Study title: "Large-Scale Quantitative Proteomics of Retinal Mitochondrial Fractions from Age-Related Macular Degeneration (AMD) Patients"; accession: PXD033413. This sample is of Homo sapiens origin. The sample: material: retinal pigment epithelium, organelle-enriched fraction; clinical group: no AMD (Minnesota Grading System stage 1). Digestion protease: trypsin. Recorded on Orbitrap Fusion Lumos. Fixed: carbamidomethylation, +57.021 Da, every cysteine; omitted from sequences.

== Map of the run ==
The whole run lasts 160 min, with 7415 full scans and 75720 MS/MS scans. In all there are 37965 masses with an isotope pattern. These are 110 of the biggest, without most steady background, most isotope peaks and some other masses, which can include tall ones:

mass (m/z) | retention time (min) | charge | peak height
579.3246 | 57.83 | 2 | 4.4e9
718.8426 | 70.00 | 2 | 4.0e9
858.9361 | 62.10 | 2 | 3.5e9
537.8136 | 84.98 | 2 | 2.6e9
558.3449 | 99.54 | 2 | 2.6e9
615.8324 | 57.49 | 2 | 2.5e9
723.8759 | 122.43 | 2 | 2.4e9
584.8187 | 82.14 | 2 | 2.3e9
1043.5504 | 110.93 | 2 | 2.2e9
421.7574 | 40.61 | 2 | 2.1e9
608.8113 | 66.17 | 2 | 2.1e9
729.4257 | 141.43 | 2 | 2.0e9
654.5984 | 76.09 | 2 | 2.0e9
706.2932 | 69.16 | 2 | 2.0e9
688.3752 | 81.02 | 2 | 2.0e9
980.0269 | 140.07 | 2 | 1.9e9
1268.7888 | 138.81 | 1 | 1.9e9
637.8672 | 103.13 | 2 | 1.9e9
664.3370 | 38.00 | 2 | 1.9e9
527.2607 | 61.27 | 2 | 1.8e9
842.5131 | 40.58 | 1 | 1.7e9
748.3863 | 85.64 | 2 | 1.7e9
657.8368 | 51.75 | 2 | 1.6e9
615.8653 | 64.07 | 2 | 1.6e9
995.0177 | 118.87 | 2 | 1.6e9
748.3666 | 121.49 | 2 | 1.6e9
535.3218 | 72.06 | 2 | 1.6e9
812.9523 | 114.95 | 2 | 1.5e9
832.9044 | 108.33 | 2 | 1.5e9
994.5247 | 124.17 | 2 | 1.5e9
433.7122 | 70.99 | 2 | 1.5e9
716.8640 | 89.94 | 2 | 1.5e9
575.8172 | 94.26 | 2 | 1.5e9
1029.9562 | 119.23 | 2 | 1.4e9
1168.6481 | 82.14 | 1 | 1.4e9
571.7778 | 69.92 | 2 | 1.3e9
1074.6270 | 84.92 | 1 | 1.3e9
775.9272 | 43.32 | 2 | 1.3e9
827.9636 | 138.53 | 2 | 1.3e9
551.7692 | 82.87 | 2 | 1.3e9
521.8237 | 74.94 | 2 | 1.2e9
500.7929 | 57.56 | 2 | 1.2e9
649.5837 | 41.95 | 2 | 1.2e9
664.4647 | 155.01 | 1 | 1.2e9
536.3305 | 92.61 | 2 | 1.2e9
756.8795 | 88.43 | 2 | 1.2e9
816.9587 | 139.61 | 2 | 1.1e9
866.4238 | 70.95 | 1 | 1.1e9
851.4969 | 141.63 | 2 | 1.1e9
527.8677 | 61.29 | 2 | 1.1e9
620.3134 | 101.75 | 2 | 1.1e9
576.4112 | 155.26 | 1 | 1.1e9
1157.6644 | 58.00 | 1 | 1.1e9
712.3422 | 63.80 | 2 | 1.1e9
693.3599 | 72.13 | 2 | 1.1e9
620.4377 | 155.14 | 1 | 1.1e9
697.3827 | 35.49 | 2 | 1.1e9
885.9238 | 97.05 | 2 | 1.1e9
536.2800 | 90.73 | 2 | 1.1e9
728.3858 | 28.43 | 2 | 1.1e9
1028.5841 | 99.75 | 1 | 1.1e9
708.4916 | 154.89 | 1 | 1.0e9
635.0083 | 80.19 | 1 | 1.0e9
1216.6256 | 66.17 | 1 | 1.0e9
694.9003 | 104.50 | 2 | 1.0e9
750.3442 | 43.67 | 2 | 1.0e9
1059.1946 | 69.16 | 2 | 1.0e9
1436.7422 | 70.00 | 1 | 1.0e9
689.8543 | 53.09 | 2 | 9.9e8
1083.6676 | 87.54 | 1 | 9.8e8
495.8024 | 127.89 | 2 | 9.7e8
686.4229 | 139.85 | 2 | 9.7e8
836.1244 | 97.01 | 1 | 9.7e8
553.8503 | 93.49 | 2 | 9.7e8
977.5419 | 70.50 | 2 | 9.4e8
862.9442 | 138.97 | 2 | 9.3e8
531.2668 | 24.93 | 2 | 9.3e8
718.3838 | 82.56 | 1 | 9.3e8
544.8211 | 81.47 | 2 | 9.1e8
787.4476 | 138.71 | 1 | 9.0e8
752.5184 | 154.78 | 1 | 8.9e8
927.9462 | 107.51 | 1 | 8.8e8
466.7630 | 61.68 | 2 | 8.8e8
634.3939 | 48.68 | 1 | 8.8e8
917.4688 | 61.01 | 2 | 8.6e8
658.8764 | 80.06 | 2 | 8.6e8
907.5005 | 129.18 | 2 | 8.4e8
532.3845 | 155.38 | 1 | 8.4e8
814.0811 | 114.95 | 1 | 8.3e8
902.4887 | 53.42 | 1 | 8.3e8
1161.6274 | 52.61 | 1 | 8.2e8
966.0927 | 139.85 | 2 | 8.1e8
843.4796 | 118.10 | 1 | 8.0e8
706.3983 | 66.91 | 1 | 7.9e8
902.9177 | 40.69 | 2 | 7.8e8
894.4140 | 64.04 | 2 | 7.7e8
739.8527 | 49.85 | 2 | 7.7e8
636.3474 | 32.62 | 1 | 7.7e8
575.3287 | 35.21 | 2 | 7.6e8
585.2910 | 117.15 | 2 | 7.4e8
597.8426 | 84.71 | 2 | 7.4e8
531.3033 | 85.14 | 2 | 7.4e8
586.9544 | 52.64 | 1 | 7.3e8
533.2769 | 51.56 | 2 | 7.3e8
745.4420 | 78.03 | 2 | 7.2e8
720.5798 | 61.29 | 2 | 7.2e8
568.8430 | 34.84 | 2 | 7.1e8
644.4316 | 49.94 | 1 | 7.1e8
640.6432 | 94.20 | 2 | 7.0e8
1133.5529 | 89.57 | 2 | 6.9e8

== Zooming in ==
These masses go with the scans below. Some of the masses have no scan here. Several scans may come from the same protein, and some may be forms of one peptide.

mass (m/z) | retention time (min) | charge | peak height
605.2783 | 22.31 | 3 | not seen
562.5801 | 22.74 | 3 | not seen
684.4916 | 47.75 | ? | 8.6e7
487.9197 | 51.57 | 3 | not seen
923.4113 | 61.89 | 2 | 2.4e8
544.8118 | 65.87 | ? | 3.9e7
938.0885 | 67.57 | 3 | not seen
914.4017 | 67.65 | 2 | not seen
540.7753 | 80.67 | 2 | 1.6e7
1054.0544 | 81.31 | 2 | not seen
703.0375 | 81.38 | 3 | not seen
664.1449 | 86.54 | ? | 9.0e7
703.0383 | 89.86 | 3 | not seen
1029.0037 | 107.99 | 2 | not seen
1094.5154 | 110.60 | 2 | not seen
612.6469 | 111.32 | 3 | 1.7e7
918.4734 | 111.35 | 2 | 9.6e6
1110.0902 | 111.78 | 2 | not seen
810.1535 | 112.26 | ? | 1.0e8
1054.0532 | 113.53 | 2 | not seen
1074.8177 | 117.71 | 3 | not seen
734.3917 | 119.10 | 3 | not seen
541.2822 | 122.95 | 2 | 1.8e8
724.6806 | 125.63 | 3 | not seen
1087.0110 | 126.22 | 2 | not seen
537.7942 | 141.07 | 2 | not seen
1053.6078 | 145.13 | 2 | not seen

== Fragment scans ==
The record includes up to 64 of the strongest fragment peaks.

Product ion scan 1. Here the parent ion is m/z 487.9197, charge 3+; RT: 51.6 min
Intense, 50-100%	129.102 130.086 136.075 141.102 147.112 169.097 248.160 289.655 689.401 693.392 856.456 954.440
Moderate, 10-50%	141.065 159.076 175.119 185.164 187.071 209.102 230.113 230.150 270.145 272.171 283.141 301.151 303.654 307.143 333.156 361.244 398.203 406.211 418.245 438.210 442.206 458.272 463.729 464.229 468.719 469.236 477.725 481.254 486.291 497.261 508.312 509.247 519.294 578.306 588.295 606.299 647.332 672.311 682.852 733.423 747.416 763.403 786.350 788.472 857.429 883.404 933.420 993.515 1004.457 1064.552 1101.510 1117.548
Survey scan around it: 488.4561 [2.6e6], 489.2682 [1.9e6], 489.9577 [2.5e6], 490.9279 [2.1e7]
Peptide matches:
1) PATQAHYGGAFLTK, probability 99%
From: Retinol dehydrogenase 5 (RDH5, Q92781)
Identified fragments:
| m/z | ion |
|---|---|
| 147.112 | y1 |
| 248.160 | y2 |
| 361.244 | y3 |
| 508.312 | y4 |
| 693.392 | y7 |
| 856.456 | y8 |
| 993.515 | y9 |
| 497.261 | y9 2+ |
| 1064.552 | y10 |
| 647.332 | y12 2+ |
| 682.852 | y13 2+ |
| 169.097 | b2 |
| 270.145 | b3 |
| 398.203 | b4 |
| 469.236 | b5 |
| 606.299 | b6 |
| 303.654 | b6 2+ |
| 883.404 | b9 |
| 442.206 | b9 2+ |
| 954.440 | b10 |
| 477.725 | b10 2+ |
| 1101.510 | b11 |
| 129.102 | y1-H2O |
| 130.086 | y1-NH3 |
| 230.150 | y2-H2O |
| 468.719 | b10-H2O 2+ |
| 141.102 | a2 |
| 578.306 | a6 |
| 209.102 | internal AH |
| 230.113 | internal TQ |
| 283.141 | internal ATQ-H2O |
| 301.151 | internal ATQ |
| 333.156 | internal GGAF |
| 438.210 | internal TQAH |
| 136.075 | imm. Y |

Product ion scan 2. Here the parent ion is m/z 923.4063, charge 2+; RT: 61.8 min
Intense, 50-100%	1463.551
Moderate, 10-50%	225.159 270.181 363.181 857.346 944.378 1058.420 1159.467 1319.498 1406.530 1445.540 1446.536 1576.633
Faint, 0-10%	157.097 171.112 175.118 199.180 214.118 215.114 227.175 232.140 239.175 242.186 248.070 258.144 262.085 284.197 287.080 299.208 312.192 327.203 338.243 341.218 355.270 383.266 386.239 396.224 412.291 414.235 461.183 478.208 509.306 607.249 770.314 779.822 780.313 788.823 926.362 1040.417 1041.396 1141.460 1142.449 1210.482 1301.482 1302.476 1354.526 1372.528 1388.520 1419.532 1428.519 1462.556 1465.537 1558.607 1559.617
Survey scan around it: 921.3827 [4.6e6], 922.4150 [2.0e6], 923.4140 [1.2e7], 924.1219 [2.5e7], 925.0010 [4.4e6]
Peptide matches:
1) VGLIGSCTNSSYEDMGR, probability 99%
From: Aconitate hydratase, mitochondrial (ACO2, Q99798)
Identified fragments:
| m/z | ion |
|---|---|
| 175.118 | y1 |
| 232.140 | y2 |
| 363.181 | y3 |
| 478.208 | y4 |
| 607.249 | y5 |
| 770.314 | y6 |
| 857.346 | y7 |
| 944.378 | y8 |
| 1058.420 | y9 |
| 1159.467 | y10 |
| 1319.498 | y11 |
| 1406.530 | y12 |
| 1463.551 | y13 |
| 1576.633 | y14 |
| 788.823 | y14 2+ |
| 157.097 | b2 |
| 270.181 | b3 |
| 383.266 | b4 |
| 215.114 | y2-NH3 |
| 461.183 | y4-NH3 |
| 926.362 | y8-H2O |
| 1040.417 | y9-H2O |
| 1041.396 | y9-NH3 |
| 1141.460 | y10-H2O |
| 1142.449 | y10-NH3 |
| 1301.482 | y11-H2O |
| 1302.476 | y11-NH3 |
| 1388.520 | y12-H2O |
| 1445.540 | y13-H2O |
| 1446.536 | y13-NH3 |
| 1559.617 | y14-NH3 |
| 779.822 | y14-H2O 2+ |
| 780.313 | y14-NH3 2+ |
| 509.306 | b6-H2O |
| 242.186 | a3 |
| 355.270 | a4 |
| 171.112 | internal GL |
| 199.180 | internal LI-CO |
| 227.175 | internal LI |
| 248.070 | internal SC |
| 258.144 | internal IGS |
| 262.085 | internal CT |
| 284.197 | internal GLI |
| 341.218 | internal GLIG |

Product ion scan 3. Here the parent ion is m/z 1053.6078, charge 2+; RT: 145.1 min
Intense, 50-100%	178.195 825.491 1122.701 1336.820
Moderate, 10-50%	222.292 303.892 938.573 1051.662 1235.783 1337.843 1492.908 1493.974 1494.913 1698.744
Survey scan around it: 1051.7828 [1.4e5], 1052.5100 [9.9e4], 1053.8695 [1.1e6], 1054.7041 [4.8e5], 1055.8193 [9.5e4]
Peptide matches:
1) NTMGPIGVTLALLPLLQQAR, probability 90%
From: Retinol dehydrogenase 5 (RDH5, Q92781)
Identified fragments:
| m/z | ion |
|---|---|
| 825.491 | y7 |
| 938.573 | y8 |
| 1051.662 | y9 |
| 1122.701 | y10 |
| 1235.783 | y11 |
| 1336.820 | y12 |
| 1492.908 | y14 |

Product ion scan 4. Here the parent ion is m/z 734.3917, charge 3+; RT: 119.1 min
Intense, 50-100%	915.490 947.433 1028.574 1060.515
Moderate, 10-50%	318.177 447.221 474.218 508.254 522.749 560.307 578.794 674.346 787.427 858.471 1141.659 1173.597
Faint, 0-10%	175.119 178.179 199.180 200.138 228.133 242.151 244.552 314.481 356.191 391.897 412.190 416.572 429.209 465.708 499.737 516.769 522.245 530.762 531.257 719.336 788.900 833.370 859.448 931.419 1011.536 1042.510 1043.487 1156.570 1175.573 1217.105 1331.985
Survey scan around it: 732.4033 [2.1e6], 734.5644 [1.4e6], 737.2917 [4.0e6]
Peptide matches:
1) GHLD[Dehydrated]NISNNLLIGAINIENGK, probability 65%
2) GHLDNIS[Dehydrated]NNLLIGAINIENGK, probability 20%
Too few site-determining ions to place the modification firmly.
From: Aconitate hydratase, mitochondrial (ACO2, Q99798), if the peptide is right
Identified fragments under the best match:
| m/z | ion |
|---|---|
| 318.177 | y3 |
| 447.221 | y4 |
| 560.307 | y5 |
| 674.346 | y6 |
| 787.427 | y7 |
| 858.471 | y8 |
| 915.490 | y9 |
| 1028.574 | y10 |
| 1141.659 | y11 |
| 947.433 | b9 |
| 474.218 | b9 2+ |
| 1060.515 | b10 |
| 530.762 | b10 2+ |
| 1173.597 | b11 |
| 429.209 | y4-H2O |
| 1011.536 | y10-NH3 |
| 465.708 | b9-NH3 2+ |
| 1042.510 | b10-H2O |
| 1043.487 | b10-NH3 |
| 522.245 | b10-NH3 2+ |
| 1156.570 | b11-NH3 |
| 578.794 | b11-NH3 2+ |
| 200.138 | internal NI-CO |
| 228.133 | internal NI |
| 242.151 | internal IGA |
| 356.191 | internal GAIN |
| 522.749 | b10-NH3 2+ isotope |

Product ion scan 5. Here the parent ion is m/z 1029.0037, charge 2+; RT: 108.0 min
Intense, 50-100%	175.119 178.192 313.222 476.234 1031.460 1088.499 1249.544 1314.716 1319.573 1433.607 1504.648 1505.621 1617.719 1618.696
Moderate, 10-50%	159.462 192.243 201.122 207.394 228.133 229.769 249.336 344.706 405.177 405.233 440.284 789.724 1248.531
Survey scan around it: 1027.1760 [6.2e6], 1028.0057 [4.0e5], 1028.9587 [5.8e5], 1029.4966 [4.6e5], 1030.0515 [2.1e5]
Peptide matches:
1) LGGIVLANACGPCIGQWDR, probability 99%
From: Aconitate hydratase, mitochondrial (ACO2, Q99798)
Identified fragments:
| m/z | ion |
|---|---|
| 175.119 | y1 |
| 476.234 | y3 |
| 1031.460 | y8 |
| 1088.499 | y9 |
| 1248.531 | y10 |
| 1319.573 | y11 |
| 1433.607 | y12 |
| 1504.648 | y13 |
| 1617.719 | y14 |
| 228.133 | b3 |
| 440.284 | b5 |

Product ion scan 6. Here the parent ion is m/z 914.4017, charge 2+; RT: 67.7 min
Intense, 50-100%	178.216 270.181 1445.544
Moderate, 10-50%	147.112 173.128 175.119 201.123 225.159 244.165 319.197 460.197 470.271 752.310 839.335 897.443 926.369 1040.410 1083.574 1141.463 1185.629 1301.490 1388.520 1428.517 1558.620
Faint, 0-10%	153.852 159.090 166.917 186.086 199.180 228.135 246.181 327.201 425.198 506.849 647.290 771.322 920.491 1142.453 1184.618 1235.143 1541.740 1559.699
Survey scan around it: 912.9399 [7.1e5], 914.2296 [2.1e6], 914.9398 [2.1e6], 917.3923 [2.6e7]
Compared with scan 2, the neutral mass is about 18.01 Da lighter. The peaks in common include scan 2's b3 and y1. Shifted by that mass: that scan's y4 to 460.197, y6 to 752.310, y7 to 839.335, y8 to 926.369, y9 to 1040.410.
Peptide matches:
1) VGLIGSCTNSSYED[Dehydrated]MGR, probability 85%
From: Aconitate hydratase, mitochondrial (ACO2, Q99798)
Identified fragments:
| m/z | ion |
|---|---|
| 175.119 | y1 |
| 460.197 | y4 |
| 752.310 | y6 |
| 839.335 | y7 |
| 926.369 | y8 |
| 1040.410 | y9 |
| 1141.463 | y10 |
| 1301.490 | y11 |
| 1388.520 | y12 |
| 1445.544 | y13 |
| 1558.620 | y14 |
| 270.181 | b3 |
| 1428.517 | y13-NH3 |

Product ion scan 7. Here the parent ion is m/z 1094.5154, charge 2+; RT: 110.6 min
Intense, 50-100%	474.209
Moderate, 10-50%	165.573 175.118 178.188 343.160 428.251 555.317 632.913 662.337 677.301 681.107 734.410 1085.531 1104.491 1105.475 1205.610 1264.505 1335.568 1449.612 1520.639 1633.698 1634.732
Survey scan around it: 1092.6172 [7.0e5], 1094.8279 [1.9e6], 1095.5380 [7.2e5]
Peptide matches:
1) DLGGIVLANACGPCIGQW[Oxidation]DR, probability 35%
From: Aconitate hydratase, mitochondrial (ACO2, Q99798), if the peptide is right
Identified fragments:
| m/z | ion |
|---|---|
| 175.118 | y1 |
| 677.301 | y5 |
| 1104.491 | y9 |
| 1264.505 | y10 |
| 1335.568 | y11 |
| 1449.612 | y12 |
| 1520.639 | y13 |
| 1633.698 | y14 |
| 343.160 | b4 |
| 555.317 | b6 |
| 474.209 | y3-H2O |
| 1085.531 | prec-H2O 2+ |

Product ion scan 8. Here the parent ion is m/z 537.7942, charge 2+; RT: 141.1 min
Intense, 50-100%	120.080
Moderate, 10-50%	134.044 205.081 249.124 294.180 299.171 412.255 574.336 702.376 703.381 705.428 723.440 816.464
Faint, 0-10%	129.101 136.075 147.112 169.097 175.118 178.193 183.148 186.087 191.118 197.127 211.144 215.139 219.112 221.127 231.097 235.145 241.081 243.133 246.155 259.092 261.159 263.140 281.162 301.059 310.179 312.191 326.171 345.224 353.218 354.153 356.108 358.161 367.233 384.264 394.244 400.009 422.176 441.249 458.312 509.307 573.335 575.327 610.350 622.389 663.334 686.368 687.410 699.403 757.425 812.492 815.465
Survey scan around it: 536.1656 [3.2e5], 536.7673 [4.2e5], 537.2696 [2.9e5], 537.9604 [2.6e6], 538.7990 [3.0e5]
Peptide matches:
1) QGLLPLTFAD, probability 99%
From: Aconitate hydratase, mitochondrial (ACO2, Q99798)
Identified fragments:
| m/z | ion |
|---|---|
| 134.044 | y1 |
| 205.081 | y2 |
| 663.334 | y6 |
| 186.087 | b2 |
| 299.171 | b3 |
| 412.255 | b4 |
| 509.307 | b5 |
| 622.389 | b6 |
| 723.440 | b7 |
| 281.162 | b3-H2O |
| 394.244 | b4-H2O |
| 705.428 | b7-H2O |
| 183.148 | internal LP-CO |
| 191.118 | internal FA-CO |
| 197.127 | internal LT-H2O |
| 211.144 | internal LP |
| 215.139 | internal LT |
| 219.112 | internal FA |
| 221.127 | internal TF-CO |
| 249.124 | internal TF |
| 294.180 | internal PLT-H2O |
| 312.191 | internal PLT |
| 120.080 | imm. F |

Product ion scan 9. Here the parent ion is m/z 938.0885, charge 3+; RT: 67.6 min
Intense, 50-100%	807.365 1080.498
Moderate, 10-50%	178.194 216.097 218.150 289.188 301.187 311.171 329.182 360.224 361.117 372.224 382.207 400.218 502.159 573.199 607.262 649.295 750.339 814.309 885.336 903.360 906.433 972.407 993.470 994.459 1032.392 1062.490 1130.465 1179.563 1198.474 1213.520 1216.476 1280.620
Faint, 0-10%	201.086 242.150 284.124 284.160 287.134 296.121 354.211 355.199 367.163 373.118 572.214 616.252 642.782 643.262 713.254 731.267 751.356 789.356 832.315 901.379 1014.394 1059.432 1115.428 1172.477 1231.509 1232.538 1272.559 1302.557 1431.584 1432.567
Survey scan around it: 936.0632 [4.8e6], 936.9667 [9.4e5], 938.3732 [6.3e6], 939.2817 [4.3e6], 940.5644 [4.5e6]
Peptide matches: no reliable match

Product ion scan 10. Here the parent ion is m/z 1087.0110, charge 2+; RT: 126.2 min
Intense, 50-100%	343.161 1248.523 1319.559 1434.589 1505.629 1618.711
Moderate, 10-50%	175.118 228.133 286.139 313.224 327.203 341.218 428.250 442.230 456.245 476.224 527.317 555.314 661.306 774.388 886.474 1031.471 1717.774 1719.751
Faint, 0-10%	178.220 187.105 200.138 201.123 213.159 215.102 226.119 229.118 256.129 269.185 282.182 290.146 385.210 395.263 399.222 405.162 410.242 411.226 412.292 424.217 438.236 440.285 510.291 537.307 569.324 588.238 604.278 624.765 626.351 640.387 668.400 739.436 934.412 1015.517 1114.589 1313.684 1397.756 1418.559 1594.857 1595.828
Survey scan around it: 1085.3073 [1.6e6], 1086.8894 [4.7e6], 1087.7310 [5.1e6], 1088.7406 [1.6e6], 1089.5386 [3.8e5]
Compared with scan 5, this peptide measures about 116.01 Da heavier. The peaks in common include scan 5's y1, y3, y8, y10 and y11.
Peptide matches:
1) DLGGIVLAN[Deamidated]ACGPCIGQWDR, probability 99%
From: Aconitate hydratase, mitochondrial (ACO2, Q99798)
Identified fragments:
| m/z | ion |
|---|---|
| 175.118 | y1 |
| 290.146 | y2 |
| 476.224 | y3 |
| 604.278 | y4 |
| 661.306 | y5 |
| 774.388 | y6 |
| 934.412 | y7 |
| 1031.471 | y8 |
| 1248.523 | y10 |
| 624.765 | y10 2+ |
| 1319.559 | y11 |
| 1434.589 | y12 |
| 1505.629 | y13 |
| 1618.711 | y14 |
| 1717.774 | y15 |
| 229.118 | b2 |
| 286.139 | b3 |
| 343.161 | b4 |
| 456.245 | b5 |
| 555.314 | b6 |
| 668.400 | b7 |
| 739.436 | b8 |
| 438.236 | b5-H2O |
| 537.307 | b6-H2O |
| 201.123 | a2 |
| 428.250 | a5 |
| 527.317 | a6 |
| 213.159 | internal IV |
| 228.133 | internal LGG |
| 327.203 | internal GGIV |
| 341.218 | internal LGGI |
| 399.222 | internal VLAN[Deamidated] |

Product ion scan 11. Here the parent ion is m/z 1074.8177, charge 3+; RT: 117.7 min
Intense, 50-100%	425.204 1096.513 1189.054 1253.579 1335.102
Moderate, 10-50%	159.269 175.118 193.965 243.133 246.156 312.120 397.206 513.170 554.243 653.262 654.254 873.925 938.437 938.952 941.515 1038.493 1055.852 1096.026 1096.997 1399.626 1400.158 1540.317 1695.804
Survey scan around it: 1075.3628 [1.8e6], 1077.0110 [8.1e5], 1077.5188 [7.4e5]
Peptide matches:
1) [Gln->pyro-Glu]-QAELEYEWDTVELQQEEQARPEYEAR, probability 90%
From: Anoctamin-6 (ANO6, Q4KMQ2)
Identified fragments:
| m/z | ion |
|---|---|
| 175.118 | y1 |
| 246.156 | y2 |
| 873.925 | y14 2+ |
| 938.437 | y15 2+ |
| 1038.493 | y17 2+ |
| 1096.026 | y18 2+ |
| 1189.054 | y19 2+ |
| 1253.579 | y20 2+ |
| 1335.102 | y21 2+ |
| 1399.626 | y22 2+ |
| 312.120 | b3 |
| 425.204 | b4 |
| 554.243 | b5 |
| 397.206 | a4 |
| 243.133 | internal EL |

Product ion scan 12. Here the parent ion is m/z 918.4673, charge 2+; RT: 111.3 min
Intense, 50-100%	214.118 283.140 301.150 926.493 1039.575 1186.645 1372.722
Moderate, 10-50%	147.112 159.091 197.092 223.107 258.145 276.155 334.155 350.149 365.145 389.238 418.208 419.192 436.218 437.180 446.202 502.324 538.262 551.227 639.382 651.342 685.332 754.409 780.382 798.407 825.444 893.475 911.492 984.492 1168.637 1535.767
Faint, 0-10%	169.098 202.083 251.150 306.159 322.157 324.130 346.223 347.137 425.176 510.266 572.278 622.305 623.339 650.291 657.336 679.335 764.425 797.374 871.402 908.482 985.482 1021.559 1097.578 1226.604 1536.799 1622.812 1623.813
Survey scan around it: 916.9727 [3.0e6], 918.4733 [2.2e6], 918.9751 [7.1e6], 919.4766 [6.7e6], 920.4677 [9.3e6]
Peptide matches:
1) VNSYWFITADHLIEK, probability 99%
From: Adenosine 5'-monophosphoramidase HINT3 (HINT3, Q9NQE9)
Identified fragments:
| m/z | ion |
|---|---|
| 147.112 | y1 |
| 276.155 | y2 |
| 389.238 | y3 |
| 502.324 | y4 |
| 639.382 | y5 |
| 754.409 | y6 |
| 825.444 | y7 |
| 926.493 | y8 |
| 1039.575 | y9 |
| 1186.645 | y10 |
| 1372.722 | y11 |
| 1535.767 | y12 |
| 1622.812 | y13 |
| 214.118 | b2 |
| 301.150 | b3 |
| 650.291 | b5 |
| 258.145 | y2-H2O |
| 908.482 | y8-H2O |
| 1021.559 | y9-H2O |
| 1168.637 | y10-H2O |
| 197.092 | b2-NH3 |
| 283.140 | b3-H2O |
| 446.202 | b4-H2O |
| 202.083 | internal NS |
| 251.150 | internal HL |
| 306.159 | internal WF-CO |
| 322.157 | internal YW-CO |
| 324.130 | internal ADH |
| 334.155 | internal WF |
| 347.137 | internal NSY-H2O |
| 350.149 | internal YW |
| 365.145 | internal NSY |
| 425.176 | internal TADH |
| 437.180 | internal SYW |
| 551.227 | internal NSYW |
| 159.091 | imm. W |
| 1623.813 | y13 isotope |

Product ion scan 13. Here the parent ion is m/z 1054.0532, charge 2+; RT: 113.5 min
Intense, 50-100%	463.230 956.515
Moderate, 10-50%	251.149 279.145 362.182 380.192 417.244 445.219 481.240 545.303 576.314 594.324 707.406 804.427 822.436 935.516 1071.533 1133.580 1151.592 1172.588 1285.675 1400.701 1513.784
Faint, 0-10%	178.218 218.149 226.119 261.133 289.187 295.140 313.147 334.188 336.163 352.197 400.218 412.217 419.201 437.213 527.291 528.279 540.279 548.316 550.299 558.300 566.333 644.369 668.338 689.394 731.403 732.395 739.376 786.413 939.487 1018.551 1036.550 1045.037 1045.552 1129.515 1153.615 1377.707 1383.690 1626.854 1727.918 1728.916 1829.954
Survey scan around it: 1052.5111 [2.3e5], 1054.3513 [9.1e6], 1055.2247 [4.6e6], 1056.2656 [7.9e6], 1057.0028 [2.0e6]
Peptide matches:
1) [Formyl]-LHTTLLDITDPQSVQQAAK, probability 90%
From: Retinol dehydrogenase 5 (RDH5, Q92781)
Identified fragments:
| m/z | ion |
|---|---|
| 218.149 | y2 |
| 289.187 | y3 |
| 417.244 | y4 |
| 545.303 | y5 |
| 644.369 | y6 |
| 731.403 | y7 |
| 956.515 | y9 |
| 1071.533 | y10 |
| 1172.588 | y11 |
| 1285.675 | y12 |
| 1400.701 | y13 |
| 1513.784 | y14 |
| 1626.854 | y15 |
| 1727.918 | y16 |
| 279.145 | b2 |
| 380.192 | b3 |
| 481.240 | b4 |
| 594.324 | b5 |
| 707.406 | b6 |
| 822.436 | b7 |
| 935.516 | b8 |
| 1151.592 | b10 |
| 400.218 | y4-NH3 |
| 528.279 | y5-NH3 |
| 939.487 | y9-NH3 |
| 261.133 | b2-H2O |
| 362.182 | b3-H2O |
| 463.230 | b4-H2O |
| 576.314 | b5-H2O |
| 689.394 | b6-H2O |
| 804.427 | b7-H2O |
| 1018.551 | b9-H2O |
| 1133.580 | b10-H2O |
| 251.149 | a2 |
| 352.197 | a3 |
| 566.333 | a5 |
| 226.119 | internal PQ |
| 412.217 | internal PQSV |
| 540.279 | internal PQSVQ |
| 668.338 | internal PQSVQQ |
| 1728.916 | y16 isotope |

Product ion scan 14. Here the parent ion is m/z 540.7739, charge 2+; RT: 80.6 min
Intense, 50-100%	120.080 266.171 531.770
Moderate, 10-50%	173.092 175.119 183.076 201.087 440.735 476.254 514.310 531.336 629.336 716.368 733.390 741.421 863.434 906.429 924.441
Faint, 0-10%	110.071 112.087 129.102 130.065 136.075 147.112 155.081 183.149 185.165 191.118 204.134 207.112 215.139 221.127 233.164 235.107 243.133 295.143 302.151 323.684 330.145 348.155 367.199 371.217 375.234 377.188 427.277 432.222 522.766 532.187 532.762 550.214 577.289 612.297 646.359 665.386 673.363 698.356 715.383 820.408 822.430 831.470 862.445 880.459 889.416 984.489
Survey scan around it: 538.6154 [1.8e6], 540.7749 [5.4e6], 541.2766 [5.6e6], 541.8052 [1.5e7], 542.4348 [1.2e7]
Peptide matches:
1) EAFSDSLRR, probability 98%
From: Retinol dehydrogenase 5 (RDH5, Q92781) (or a close relative)
Identified fragments:
| m/z | ion |
|---|---|
| 175.119 | y1 |
| 531.336 | y4 |
| 266.171 | y4 2+ |
| 646.359 | y5 |
| 323.684 | y5 2+ |
| 733.390 | y6 |
| 367.199 | y6 2+ |
| 880.459 | y7 |
| 440.735 | y7 2+ |
| 476.254 | y8 2+ |
| 201.087 | b2 |
| 348.155 | b3 |
| 550.214 | b5 |
| 906.429 | b8 |
| 427.277 | y3-NH3 |
| 514.310 | y4-NH3 |
| 629.336 | y5-NH3 |
| 715.383 | y6-H2O |
| 716.368 | y6-NH3 |
| 862.445 | y7-H2O |
| 863.434 | y7-NH3 |
| 432.222 | y7-NH3 2+ |
| 183.076 | b2-H2O |
| 330.145 | b3-H2O |
| 173.092 | a2 |
| 531.770 | prec-H2O 2+ |
| 207.112 | internal FS-CO |
| 235.107 | internal FS |
| 112.087 | imm. R-NH3 |
| 120.080 | imm. F |

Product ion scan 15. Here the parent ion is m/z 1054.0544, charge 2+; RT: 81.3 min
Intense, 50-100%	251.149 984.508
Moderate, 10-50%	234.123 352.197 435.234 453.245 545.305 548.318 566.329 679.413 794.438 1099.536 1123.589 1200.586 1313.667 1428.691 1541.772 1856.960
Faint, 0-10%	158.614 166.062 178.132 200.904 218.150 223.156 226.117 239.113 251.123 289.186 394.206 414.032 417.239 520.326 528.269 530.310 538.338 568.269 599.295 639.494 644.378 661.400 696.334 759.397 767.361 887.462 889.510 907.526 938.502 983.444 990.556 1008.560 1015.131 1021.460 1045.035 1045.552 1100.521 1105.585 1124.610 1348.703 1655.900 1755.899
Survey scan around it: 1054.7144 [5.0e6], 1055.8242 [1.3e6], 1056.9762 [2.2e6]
Same precursor as scan 13, but 32 min earlier. A modification may sit on another residue here, which would move the fragments between the two sites. Shared peaks include that scan's y2, y3, y4, y5 and y6.
Peptide matches:
1) LHTTLLDITDPQS[Formyl]VQQAAK, probability 90%
From: Retinol dehydrogenase 5 (RDH5, Q92781)
Identified fragments:
| m/z | ion |
|---|---|
| 218.150 | y2 |
| 289.186 | y3 |
| 417.239 | y4 |
| 545.305 | y5 |
| 644.378 | y6 |
| 759.397 | y7 |
| 887.462 | y8 |
| 984.508 | y9 |
| 1099.536 | y10 |
| 1200.586 | y11 |
| 1313.667 | y12 |
| 1428.691 | y13 |
| 1541.772 | y14 |
| 1755.899 | y16 |
| 1856.960 | y17 |
| 251.149 | b2 |
| 352.197 | b3 |
| 453.245 | b4 |
| 566.329 | b5 |
| 679.413 | b6 |
| 794.438 | b7 |
| 907.526 | b8 |
| 1008.560 | b9 |
| 1123.589 | b10 |
| 1348.703 | b12 |
| 528.269 | y5-NH3 |
| 435.234 | b4-H2O |
| 548.318 | b5-H2O |
| 661.400 | b6-H2O |
| 889.510 | b8-H2O |
| 990.556 | b9-H2O |
| 1105.585 | b10-H2O |
| 223.156 | a2 |
| 1045.035 | prec-H2O 2+ |
| 1045.552 | prec-NH3 2+ |
| 226.117 | internal PQ |
| 239.113 | internal HT |
| 568.269 | internal PQS[Formyl]VQ |
| 696.334 | internal PQS[Formyl]VQQ |

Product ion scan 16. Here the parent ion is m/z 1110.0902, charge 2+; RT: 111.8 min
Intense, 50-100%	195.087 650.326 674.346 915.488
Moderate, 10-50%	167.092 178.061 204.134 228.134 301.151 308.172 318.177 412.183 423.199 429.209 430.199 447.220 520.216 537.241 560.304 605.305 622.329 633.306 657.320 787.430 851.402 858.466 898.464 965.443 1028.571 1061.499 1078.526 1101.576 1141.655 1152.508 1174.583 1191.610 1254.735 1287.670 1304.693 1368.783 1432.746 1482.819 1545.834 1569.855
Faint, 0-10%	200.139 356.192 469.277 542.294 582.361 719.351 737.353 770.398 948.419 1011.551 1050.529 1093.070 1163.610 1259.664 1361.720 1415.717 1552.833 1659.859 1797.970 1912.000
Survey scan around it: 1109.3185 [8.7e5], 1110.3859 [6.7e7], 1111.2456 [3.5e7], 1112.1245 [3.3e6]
Peptide matches:
1) GHLDNISNNLLIGAINIENGK, probability 99%
From: Aconitate hydratase, mitochondrial (ACO2, Q99798)
Identified fragments:
| m/z | ion |
|---|---|
| 204.134 | y2 |
| 318.177 | y3 |
| 447.220 | y4 |
| 560.304 | y5 |
| 674.346 | y6 |
| 787.430 | y7 |
| 858.466 | y8 |
| 915.488 | y9 |
| 1028.571 | y10 |
| 1141.655 | y11 |
| 1254.735 | y12 |
| 1368.783 | y13 |
| 1482.819 | y14 |
| 1569.855 | y15 |
| 1912.000 | y18 |
| 195.087 | b2 |
| 308.172 | b3 |
| 423.199 | b4 |
| 537.241 | b5 |
| 650.326 | b6 |
| 737.353 | b7 |
| 851.402 | b8 |
| 965.443 | b9 |
| 1078.526 | b10 |
| 1191.610 | b11 |
| 1304.693 | b12 |
| 1361.720 | b13 |
| 1432.746 | b14 |
| 1545.834 | b15 |
| 301.151 | y3-NH3 |
| 429.209 | y4-H2O |
| 542.294 | y5-H2O |
| 657.320 | y6-NH3 |
| 770.398 | y7-NH3 |
| 898.464 | y9-NH3 |
| 1011.551 | y10-NH3 |
| 1552.833 | y15-NH3 |
| 520.216 | b5-NH3 |
| 719.351 | b7-H2O |
| 948.419 | b9-NH3 |
| 1061.499 | b10-NH3 |
| 1174.583 | b11-NH3 |
| 1287.670 | b12-NH3 |
| 1415.717 | b14-NH3 |
| 167.092 | a2 |
| 622.329 | a6 |
| 1050.529 | a10 |
| 1163.610 | a11 |
| 1101.576 | prec-NH3 2+ |
| 200.139 | internal NI-CO |
| 228.134 | internal NI |
| 356.192 | internal GAIN |

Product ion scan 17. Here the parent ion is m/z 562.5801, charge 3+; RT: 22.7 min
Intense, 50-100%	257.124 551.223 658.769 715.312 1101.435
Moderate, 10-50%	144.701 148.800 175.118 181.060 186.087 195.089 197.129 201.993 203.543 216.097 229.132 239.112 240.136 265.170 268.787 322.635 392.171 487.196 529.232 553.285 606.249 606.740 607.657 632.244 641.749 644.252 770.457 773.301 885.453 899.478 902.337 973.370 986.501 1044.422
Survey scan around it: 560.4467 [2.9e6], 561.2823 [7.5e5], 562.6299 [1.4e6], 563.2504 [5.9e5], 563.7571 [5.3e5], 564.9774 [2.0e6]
Peptide matches:
1) AGQLSQGAAEEDHGCR, probability 99%
From: C-type mannose receptor 2 (MRC2, Q9UBG0)
Identified fragments:
| m/z | ion |
|---|---|
| 175.118 | y1 |
| 392.171 | y3 |
| 529.232 | y4 |
| 644.252 | y5 |
| 322.635 | y5 2+ |
| 773.301 | y6 |
| 902.337 | y7 |
| 973.370 | y8 |
| 487.196 | y8 2+ |
| 1044.422 | y9 |
| 1101.435 | y10 |
| 551.223 | y10 2+ |
| 658.769 | y12 2+ |
| 715.312 | y13 2+ |
| 257.124 | b3 |
| 606.249 | y11-H2O 2+ |
| 606.740 | y11-NH3 2+ |
| 239.112 | b3-H2O |
| 229.132 | a3 |
| 186.087 | internal GQ |
| 195.089 | internal HG |
| 216.097 | internal SQ |

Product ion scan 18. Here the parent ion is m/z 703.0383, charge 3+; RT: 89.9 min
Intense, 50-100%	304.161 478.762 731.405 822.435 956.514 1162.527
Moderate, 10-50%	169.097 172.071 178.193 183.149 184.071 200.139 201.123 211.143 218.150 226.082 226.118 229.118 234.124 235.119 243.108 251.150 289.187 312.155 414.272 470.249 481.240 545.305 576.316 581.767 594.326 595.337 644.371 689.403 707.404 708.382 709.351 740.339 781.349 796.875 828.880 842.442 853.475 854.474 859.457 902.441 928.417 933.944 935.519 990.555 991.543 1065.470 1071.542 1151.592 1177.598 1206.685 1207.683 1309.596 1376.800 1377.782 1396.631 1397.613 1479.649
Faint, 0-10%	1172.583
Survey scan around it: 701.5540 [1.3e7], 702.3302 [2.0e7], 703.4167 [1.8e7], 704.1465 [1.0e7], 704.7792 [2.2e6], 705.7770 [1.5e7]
Peptide matches:
1) LHT[Formyl]TLLDITDPQSVQQAAK, probability 45%
2) LHTT[Formyl]LLDITDPQSVQQAAK, probability 45%
Too few site-determining ions to place the modification firmly.
From: Retinol dehydrogenase 5 (RDH5, Q92781)
Identified fragments under the best match:
| m/z | ion |
|---|---|
| 218.150 | y2 |
| 289.187 | y3 |
| 545.305 | y5 |
| 644.371 | y6 |
| 731.405 | y7 |
| 859.457 | y8 |
| 956.514 | y9 |
| 478.762 | y9 2+ |
| 1071.542 | y10 |
| 1172.583 | y11 |
| 251.150 | b2 |
| 481.240 | b4 |
| 594.326 | b5 |
| 707.404 | b6 |
| 822.435 | b7 |
| 935.519 | b8 |
| 1151.592 | b10 |
| 200.139 | y2-H2O |
| 201.123 | y2-NH3 |
| 842.442 | y8-NH3 |
| 470.249 | y9-NH3 2+ |
| 576.316 | b5-H2O |
| 689.403 | b6-H2O |
| 226.118 | internal PQ |
| 229.118 | internal LD |

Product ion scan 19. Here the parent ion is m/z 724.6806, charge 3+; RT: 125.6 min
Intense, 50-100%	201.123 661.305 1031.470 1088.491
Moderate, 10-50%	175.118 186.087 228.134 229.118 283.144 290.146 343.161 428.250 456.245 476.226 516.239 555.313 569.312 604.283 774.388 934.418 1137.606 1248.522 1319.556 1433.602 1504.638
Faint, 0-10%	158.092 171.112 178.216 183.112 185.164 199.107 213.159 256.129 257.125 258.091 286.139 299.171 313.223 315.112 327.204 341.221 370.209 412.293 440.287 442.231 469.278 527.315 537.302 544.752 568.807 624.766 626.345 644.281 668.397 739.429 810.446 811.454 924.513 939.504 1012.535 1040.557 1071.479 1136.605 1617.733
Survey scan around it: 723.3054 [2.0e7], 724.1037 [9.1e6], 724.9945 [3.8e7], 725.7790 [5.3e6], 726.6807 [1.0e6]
Against scan 10, the neutral mass is about 0.99 Da lighter. Shared peaks include that scan's y4, y5, y6, y7, y8, y10, y10 2+ and y11. Shifted by that mass: that scan's y12 to 1433.602, y13 to 1504.638, y14 to 1617.733.
Peptide matches:
1) DLGGIVLANACGPCIGQWDR, probability 99%
From: Aconitate hydratase, mitochondrial (ACO2, Q99798)
Identified fragments:
| m/z | ion |
|---|---|
| 175.118 | y1 |
| 290.146 | y2 |
| 476.226 | y3 |
| 604.283 | y4 |
| 661.305 | y5 |
| 774.388 | y6 |
| 934.418 | y7 |
| 1031.470 | y8 |
| 516.239 | y8 2+ |
| 1088.491 | y9 |
| 544.752 | y9 2+ |
| 1248.522 | y10 |
| 624.766 | y10 2+ |
| 1319.556 | y11 |
| 1433.602 | y12 |
| 1504.638 | y13 |
| 1617.733 | y14 |
| 229.118 | b2 |
| 286.139 | b3 |
| 343.161 | b4 |
| 456.245 | b5 |
| 555.313 | b6 |
| 668.397 | b7 |
| 739.429 | b8 |
| 924.513 | b10 |
| 158.092 | y1-NH3 |
| 644.281 | y5-NH3 |
| 537.302 | b6-H2O |
| 201.123 | a2 |
| 428.250 | a5 |
| 527.315 | a6 |
| 171.112 | internal LG |
| 185.164 | internal IV-CO |
| 186.087 | internal AN |
| 213.159 | internal IV |
| 228.134 | internal LGG |
| 257.125 | internal ANA |
| 258.091 | internal PC |
| 299.171 | internal LAN |
| 315.112 | internal CGP |
| 327.204 | internal GGIV |
| 341.221 | internal LGGI |
| 370.209 | internal LANA |

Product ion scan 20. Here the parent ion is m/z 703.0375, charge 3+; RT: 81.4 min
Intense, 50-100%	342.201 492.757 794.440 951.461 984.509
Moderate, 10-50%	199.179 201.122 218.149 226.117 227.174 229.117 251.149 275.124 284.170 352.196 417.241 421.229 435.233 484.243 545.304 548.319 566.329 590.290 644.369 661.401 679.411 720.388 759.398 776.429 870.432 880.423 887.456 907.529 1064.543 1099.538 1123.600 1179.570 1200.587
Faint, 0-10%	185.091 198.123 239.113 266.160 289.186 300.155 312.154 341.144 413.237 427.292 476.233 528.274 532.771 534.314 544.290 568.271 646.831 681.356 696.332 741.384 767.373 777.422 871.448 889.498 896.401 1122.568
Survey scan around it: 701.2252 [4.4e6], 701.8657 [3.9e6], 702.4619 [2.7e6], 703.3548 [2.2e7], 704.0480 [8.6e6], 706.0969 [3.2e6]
The same neutral mass as scan 13, in a different charge state, but 32 min earlier. A modification may sit on another residue here, which would move the fragments between the two sites. Shared peaks include that scan's y2, y3, y4, y5 and y6.
Peptide matches:
1) LHTTLLDITDPQS[Formyl]VQQAAK, probability 90%
From: Retinol dehydrogenase 5 (RDH5, Q92781)
Identified fragments:
| m/z | ion |
|---|---|
| 218.149 | y2 |
| 289.186 | y3 |
| 417.241 | y4 |
| 545.304 | y5 |
| 644.369 | y6 |
| 759.398 | y7 |
| 887.456 | y8 |
| 984.509 | y9 |
| 492.757 | y9 2+ |
| 1099.538 | y10 |
| 1200.587 | y11 |
| 251.149 | b2 |
| 352.196 | b3 |
| 566.329 | b5 |
| 679.411 | b6 |
| 794.440 | b7 |
| 907.529 | b8 |
| 1123.600 | b10 |
| 201.122 | y2-NH3 |
| 528.274 | y5-NH3 |
| 741.384 | y7-H2O |
| 870.432 | y8-NH3 |
| 484.243 | y9-NH3 2+ |
| 435.233 | b4-H2O |
| 548.319 | b5-H2O |
| 661.401 | b6-H2O |
| 776.429 | b7-H2O |
| 198.123 | internal PQ-CO |
| 199.179 | internal LL-CO |
| 226.117 | internal PQ |
| 227.174 | internal LL |
| 229.117 | internal LD |
| 239.113 | internal HT |
| 341.144 | internal DPQ |
| 342.201 | internal LLD |
| 568.271 | internal PQS[Formyl]VQ |
| 696.332 | internal PQS[Formyl]VQQ |

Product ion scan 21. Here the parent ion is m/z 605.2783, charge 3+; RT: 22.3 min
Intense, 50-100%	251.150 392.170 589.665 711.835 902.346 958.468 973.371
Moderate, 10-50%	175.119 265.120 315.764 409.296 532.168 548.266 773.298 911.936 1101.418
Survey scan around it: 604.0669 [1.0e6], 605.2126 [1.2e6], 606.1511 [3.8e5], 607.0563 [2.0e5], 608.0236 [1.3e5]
Compared with scan 17, this peptide measures about 128.09 Da heavier. Shared peaks include that scan's y1, y3, y6, y7, y8 and y10.
Peptide matches:
1) KAGQLSQGAAEEDHGCR, probability 90%
From: C-type mannose receptor 2 (MRC2, Q9UBG0)
Identified fragments:
| m/z | ion |
|---|---|
| 175.119 | y1 |
| 392.170 | y3 |
| 265.120 | y4 2+ |
| 773.298 | y6 |
| 902.346 | y7 |
| 973.371 | y8 |
| 1101.418 | y10 |
| 711.835 | b14 2+ |

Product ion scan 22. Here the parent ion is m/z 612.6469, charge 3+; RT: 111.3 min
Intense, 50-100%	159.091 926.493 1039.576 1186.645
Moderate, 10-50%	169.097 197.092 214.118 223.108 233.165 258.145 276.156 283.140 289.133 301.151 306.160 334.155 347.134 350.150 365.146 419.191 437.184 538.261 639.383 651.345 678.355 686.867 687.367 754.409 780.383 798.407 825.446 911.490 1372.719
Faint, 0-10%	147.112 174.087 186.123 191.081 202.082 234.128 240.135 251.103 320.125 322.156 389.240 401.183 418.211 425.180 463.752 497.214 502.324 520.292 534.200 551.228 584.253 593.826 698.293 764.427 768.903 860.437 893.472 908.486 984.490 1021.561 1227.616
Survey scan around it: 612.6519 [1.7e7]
Same neutral mass as scan 12, in a different charge state and at about the same time. The peaks in common include scan 12's y4, y5, y6, y7, y8, y9, y10 and y11.
Peptide matches:
1) VNSYWFITADHLIEK, probability 99%
From: Adenosine 5'-monophosphoramidase HINT3 (HINT3, Q9NQE9)
Identified fragments:
| m/z | ion |
|---|---|
| 147.112 | y1 |
| 276.156 | y2 |
| 389.240 | y3 |
| 502.324 | y4 |
| 639.383 | y5 |
| 754.409 | y6 |
| 825.446 | y7 |
| 926.493 | y8 |
| 463.752 | y8 2+ |
| 1039.576 | y9 |
| 520.292 | y9 2+ |
| 1186.645 | y10 |
| 593.826 | y10 2+ |
| 1372.719 | y11 |
| 686.867 | y11 2+ |
| 214.118 | b2 |
| 301.151 | b3 |
| 258.145 | y2-H2O |
| 908.486 | y8-H2O |
| 1021.561 | y9-H2O |
| 678.355 | y11-NH3 2+ |
| 197.092 | b2-NH3 |
| 283.140 | b3-H2O |
| 186.123 | a2 |
| 174.087 | internal NS-CO |
| 202.082 | internal NS |
| 223.108 | internal SY-CO |
| 251.103 | internal SY |
| 306.160 | internal WF-CO |
| 322.156 | internal YW-CO |
| 334.155 | internal WF |
| 347.134 | internal NSY-H2O |
| 350.150 | internal YW |
| 365.146 | internal NSY |
| 425.180 | internal TADH |
| 437.184 | internal SYW |
| 497.214 | internal YWF |
| 551.228 | internal NSYW |
| 584.253 | internal SYWF |
| 159.091 | imm. W |
| 687.367 | y11 2+ isotope |

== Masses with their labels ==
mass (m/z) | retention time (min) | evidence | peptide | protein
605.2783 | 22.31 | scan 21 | KAGQLSQGAAEEDHGCR | MRC2
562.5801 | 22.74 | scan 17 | AGQLSQGAAEEDHGCR | MRC2
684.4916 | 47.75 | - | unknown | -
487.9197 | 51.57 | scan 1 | PATQAHYGGAFLTK | RDH5
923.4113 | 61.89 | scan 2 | VGLIGSCTNSSYEDMGR | ACO2
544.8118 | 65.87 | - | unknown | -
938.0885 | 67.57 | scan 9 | unknown | -
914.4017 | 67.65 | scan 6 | VGLIGSCTNSSYED[Dehydrated]MGR | ACO2
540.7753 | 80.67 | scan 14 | EAFSDSLRR | RDH5 (or a close relative)
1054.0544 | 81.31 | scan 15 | LHTTLLDITDPQS[Formyl]VQQAAK | RDH5
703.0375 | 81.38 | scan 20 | LHTTLLDITDPQS[Formyl]VQQAAK | RDH5
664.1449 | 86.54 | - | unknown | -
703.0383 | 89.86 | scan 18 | LHT[Formyl]TLLDITDPQSVQQAAK (site uncertain) | RDH5
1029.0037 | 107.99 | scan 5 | LGGIVLANACGPCIGQWDR | ACO2
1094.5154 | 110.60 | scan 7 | DLGGIVLANACGPCIGQW[Oxidation]DR (only a guess) | ACO2, if the peptide is right
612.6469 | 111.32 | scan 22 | VNSYWFITADHLIEK | HINT3
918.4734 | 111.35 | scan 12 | VNSYWFITADHLIEK | HINT3
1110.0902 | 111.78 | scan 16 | GHLDNISNNLLIGAINIENGK | ACO2
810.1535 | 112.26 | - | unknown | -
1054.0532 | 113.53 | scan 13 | [Formyl]-LHTTLLDITDPQSVQQAAK | RDH5
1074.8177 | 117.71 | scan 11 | [Gln->pyro-Glu]-QAELEYEWDTVELQQEEQARPEYEAR | ANO6
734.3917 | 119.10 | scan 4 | GHLD[Dehydrated]NISNNLLIGAINIENGK (uncertain) | ACO2, if the peptide is right
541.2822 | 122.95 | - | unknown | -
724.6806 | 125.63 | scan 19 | DLGGIVLANACGPCIGQWDR | ACO2
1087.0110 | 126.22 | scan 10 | DLGGIVLAN[Deamidated]ACGPCIGQWDR | ACO2
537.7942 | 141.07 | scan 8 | QGLLPLTFAD | ACO2
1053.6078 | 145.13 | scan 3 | NTMGPIGVTLALLPLLQQAR | RDH5

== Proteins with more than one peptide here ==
- Scans 1, 3, 13, 14, 15, 18 and 20: 4 peptides of Retinol dehydrogenase 5 (RDH5, Q92781). These scans cover residues 76-94, 136-155, 183-191 and 231-244 of its 318 residues. 1 of the peptides could also come from a close relative.
- Scans 2, 5, 6, 8, 10, 16 and 19: 5 peptides of Aconitate hydratase, mitochondrial (ACO2, Q99798). These scans cover residues 379-395, 438-457, 608-628 and 702-711 of its 780 residues. Scans 4 and 7 may belong here too.
- Scans 17 and 21: 2 peptides of C-type mannose receptor 2 (MRC2, Q9UBG0). These scans cover residues 506-522 of its 1479 residues.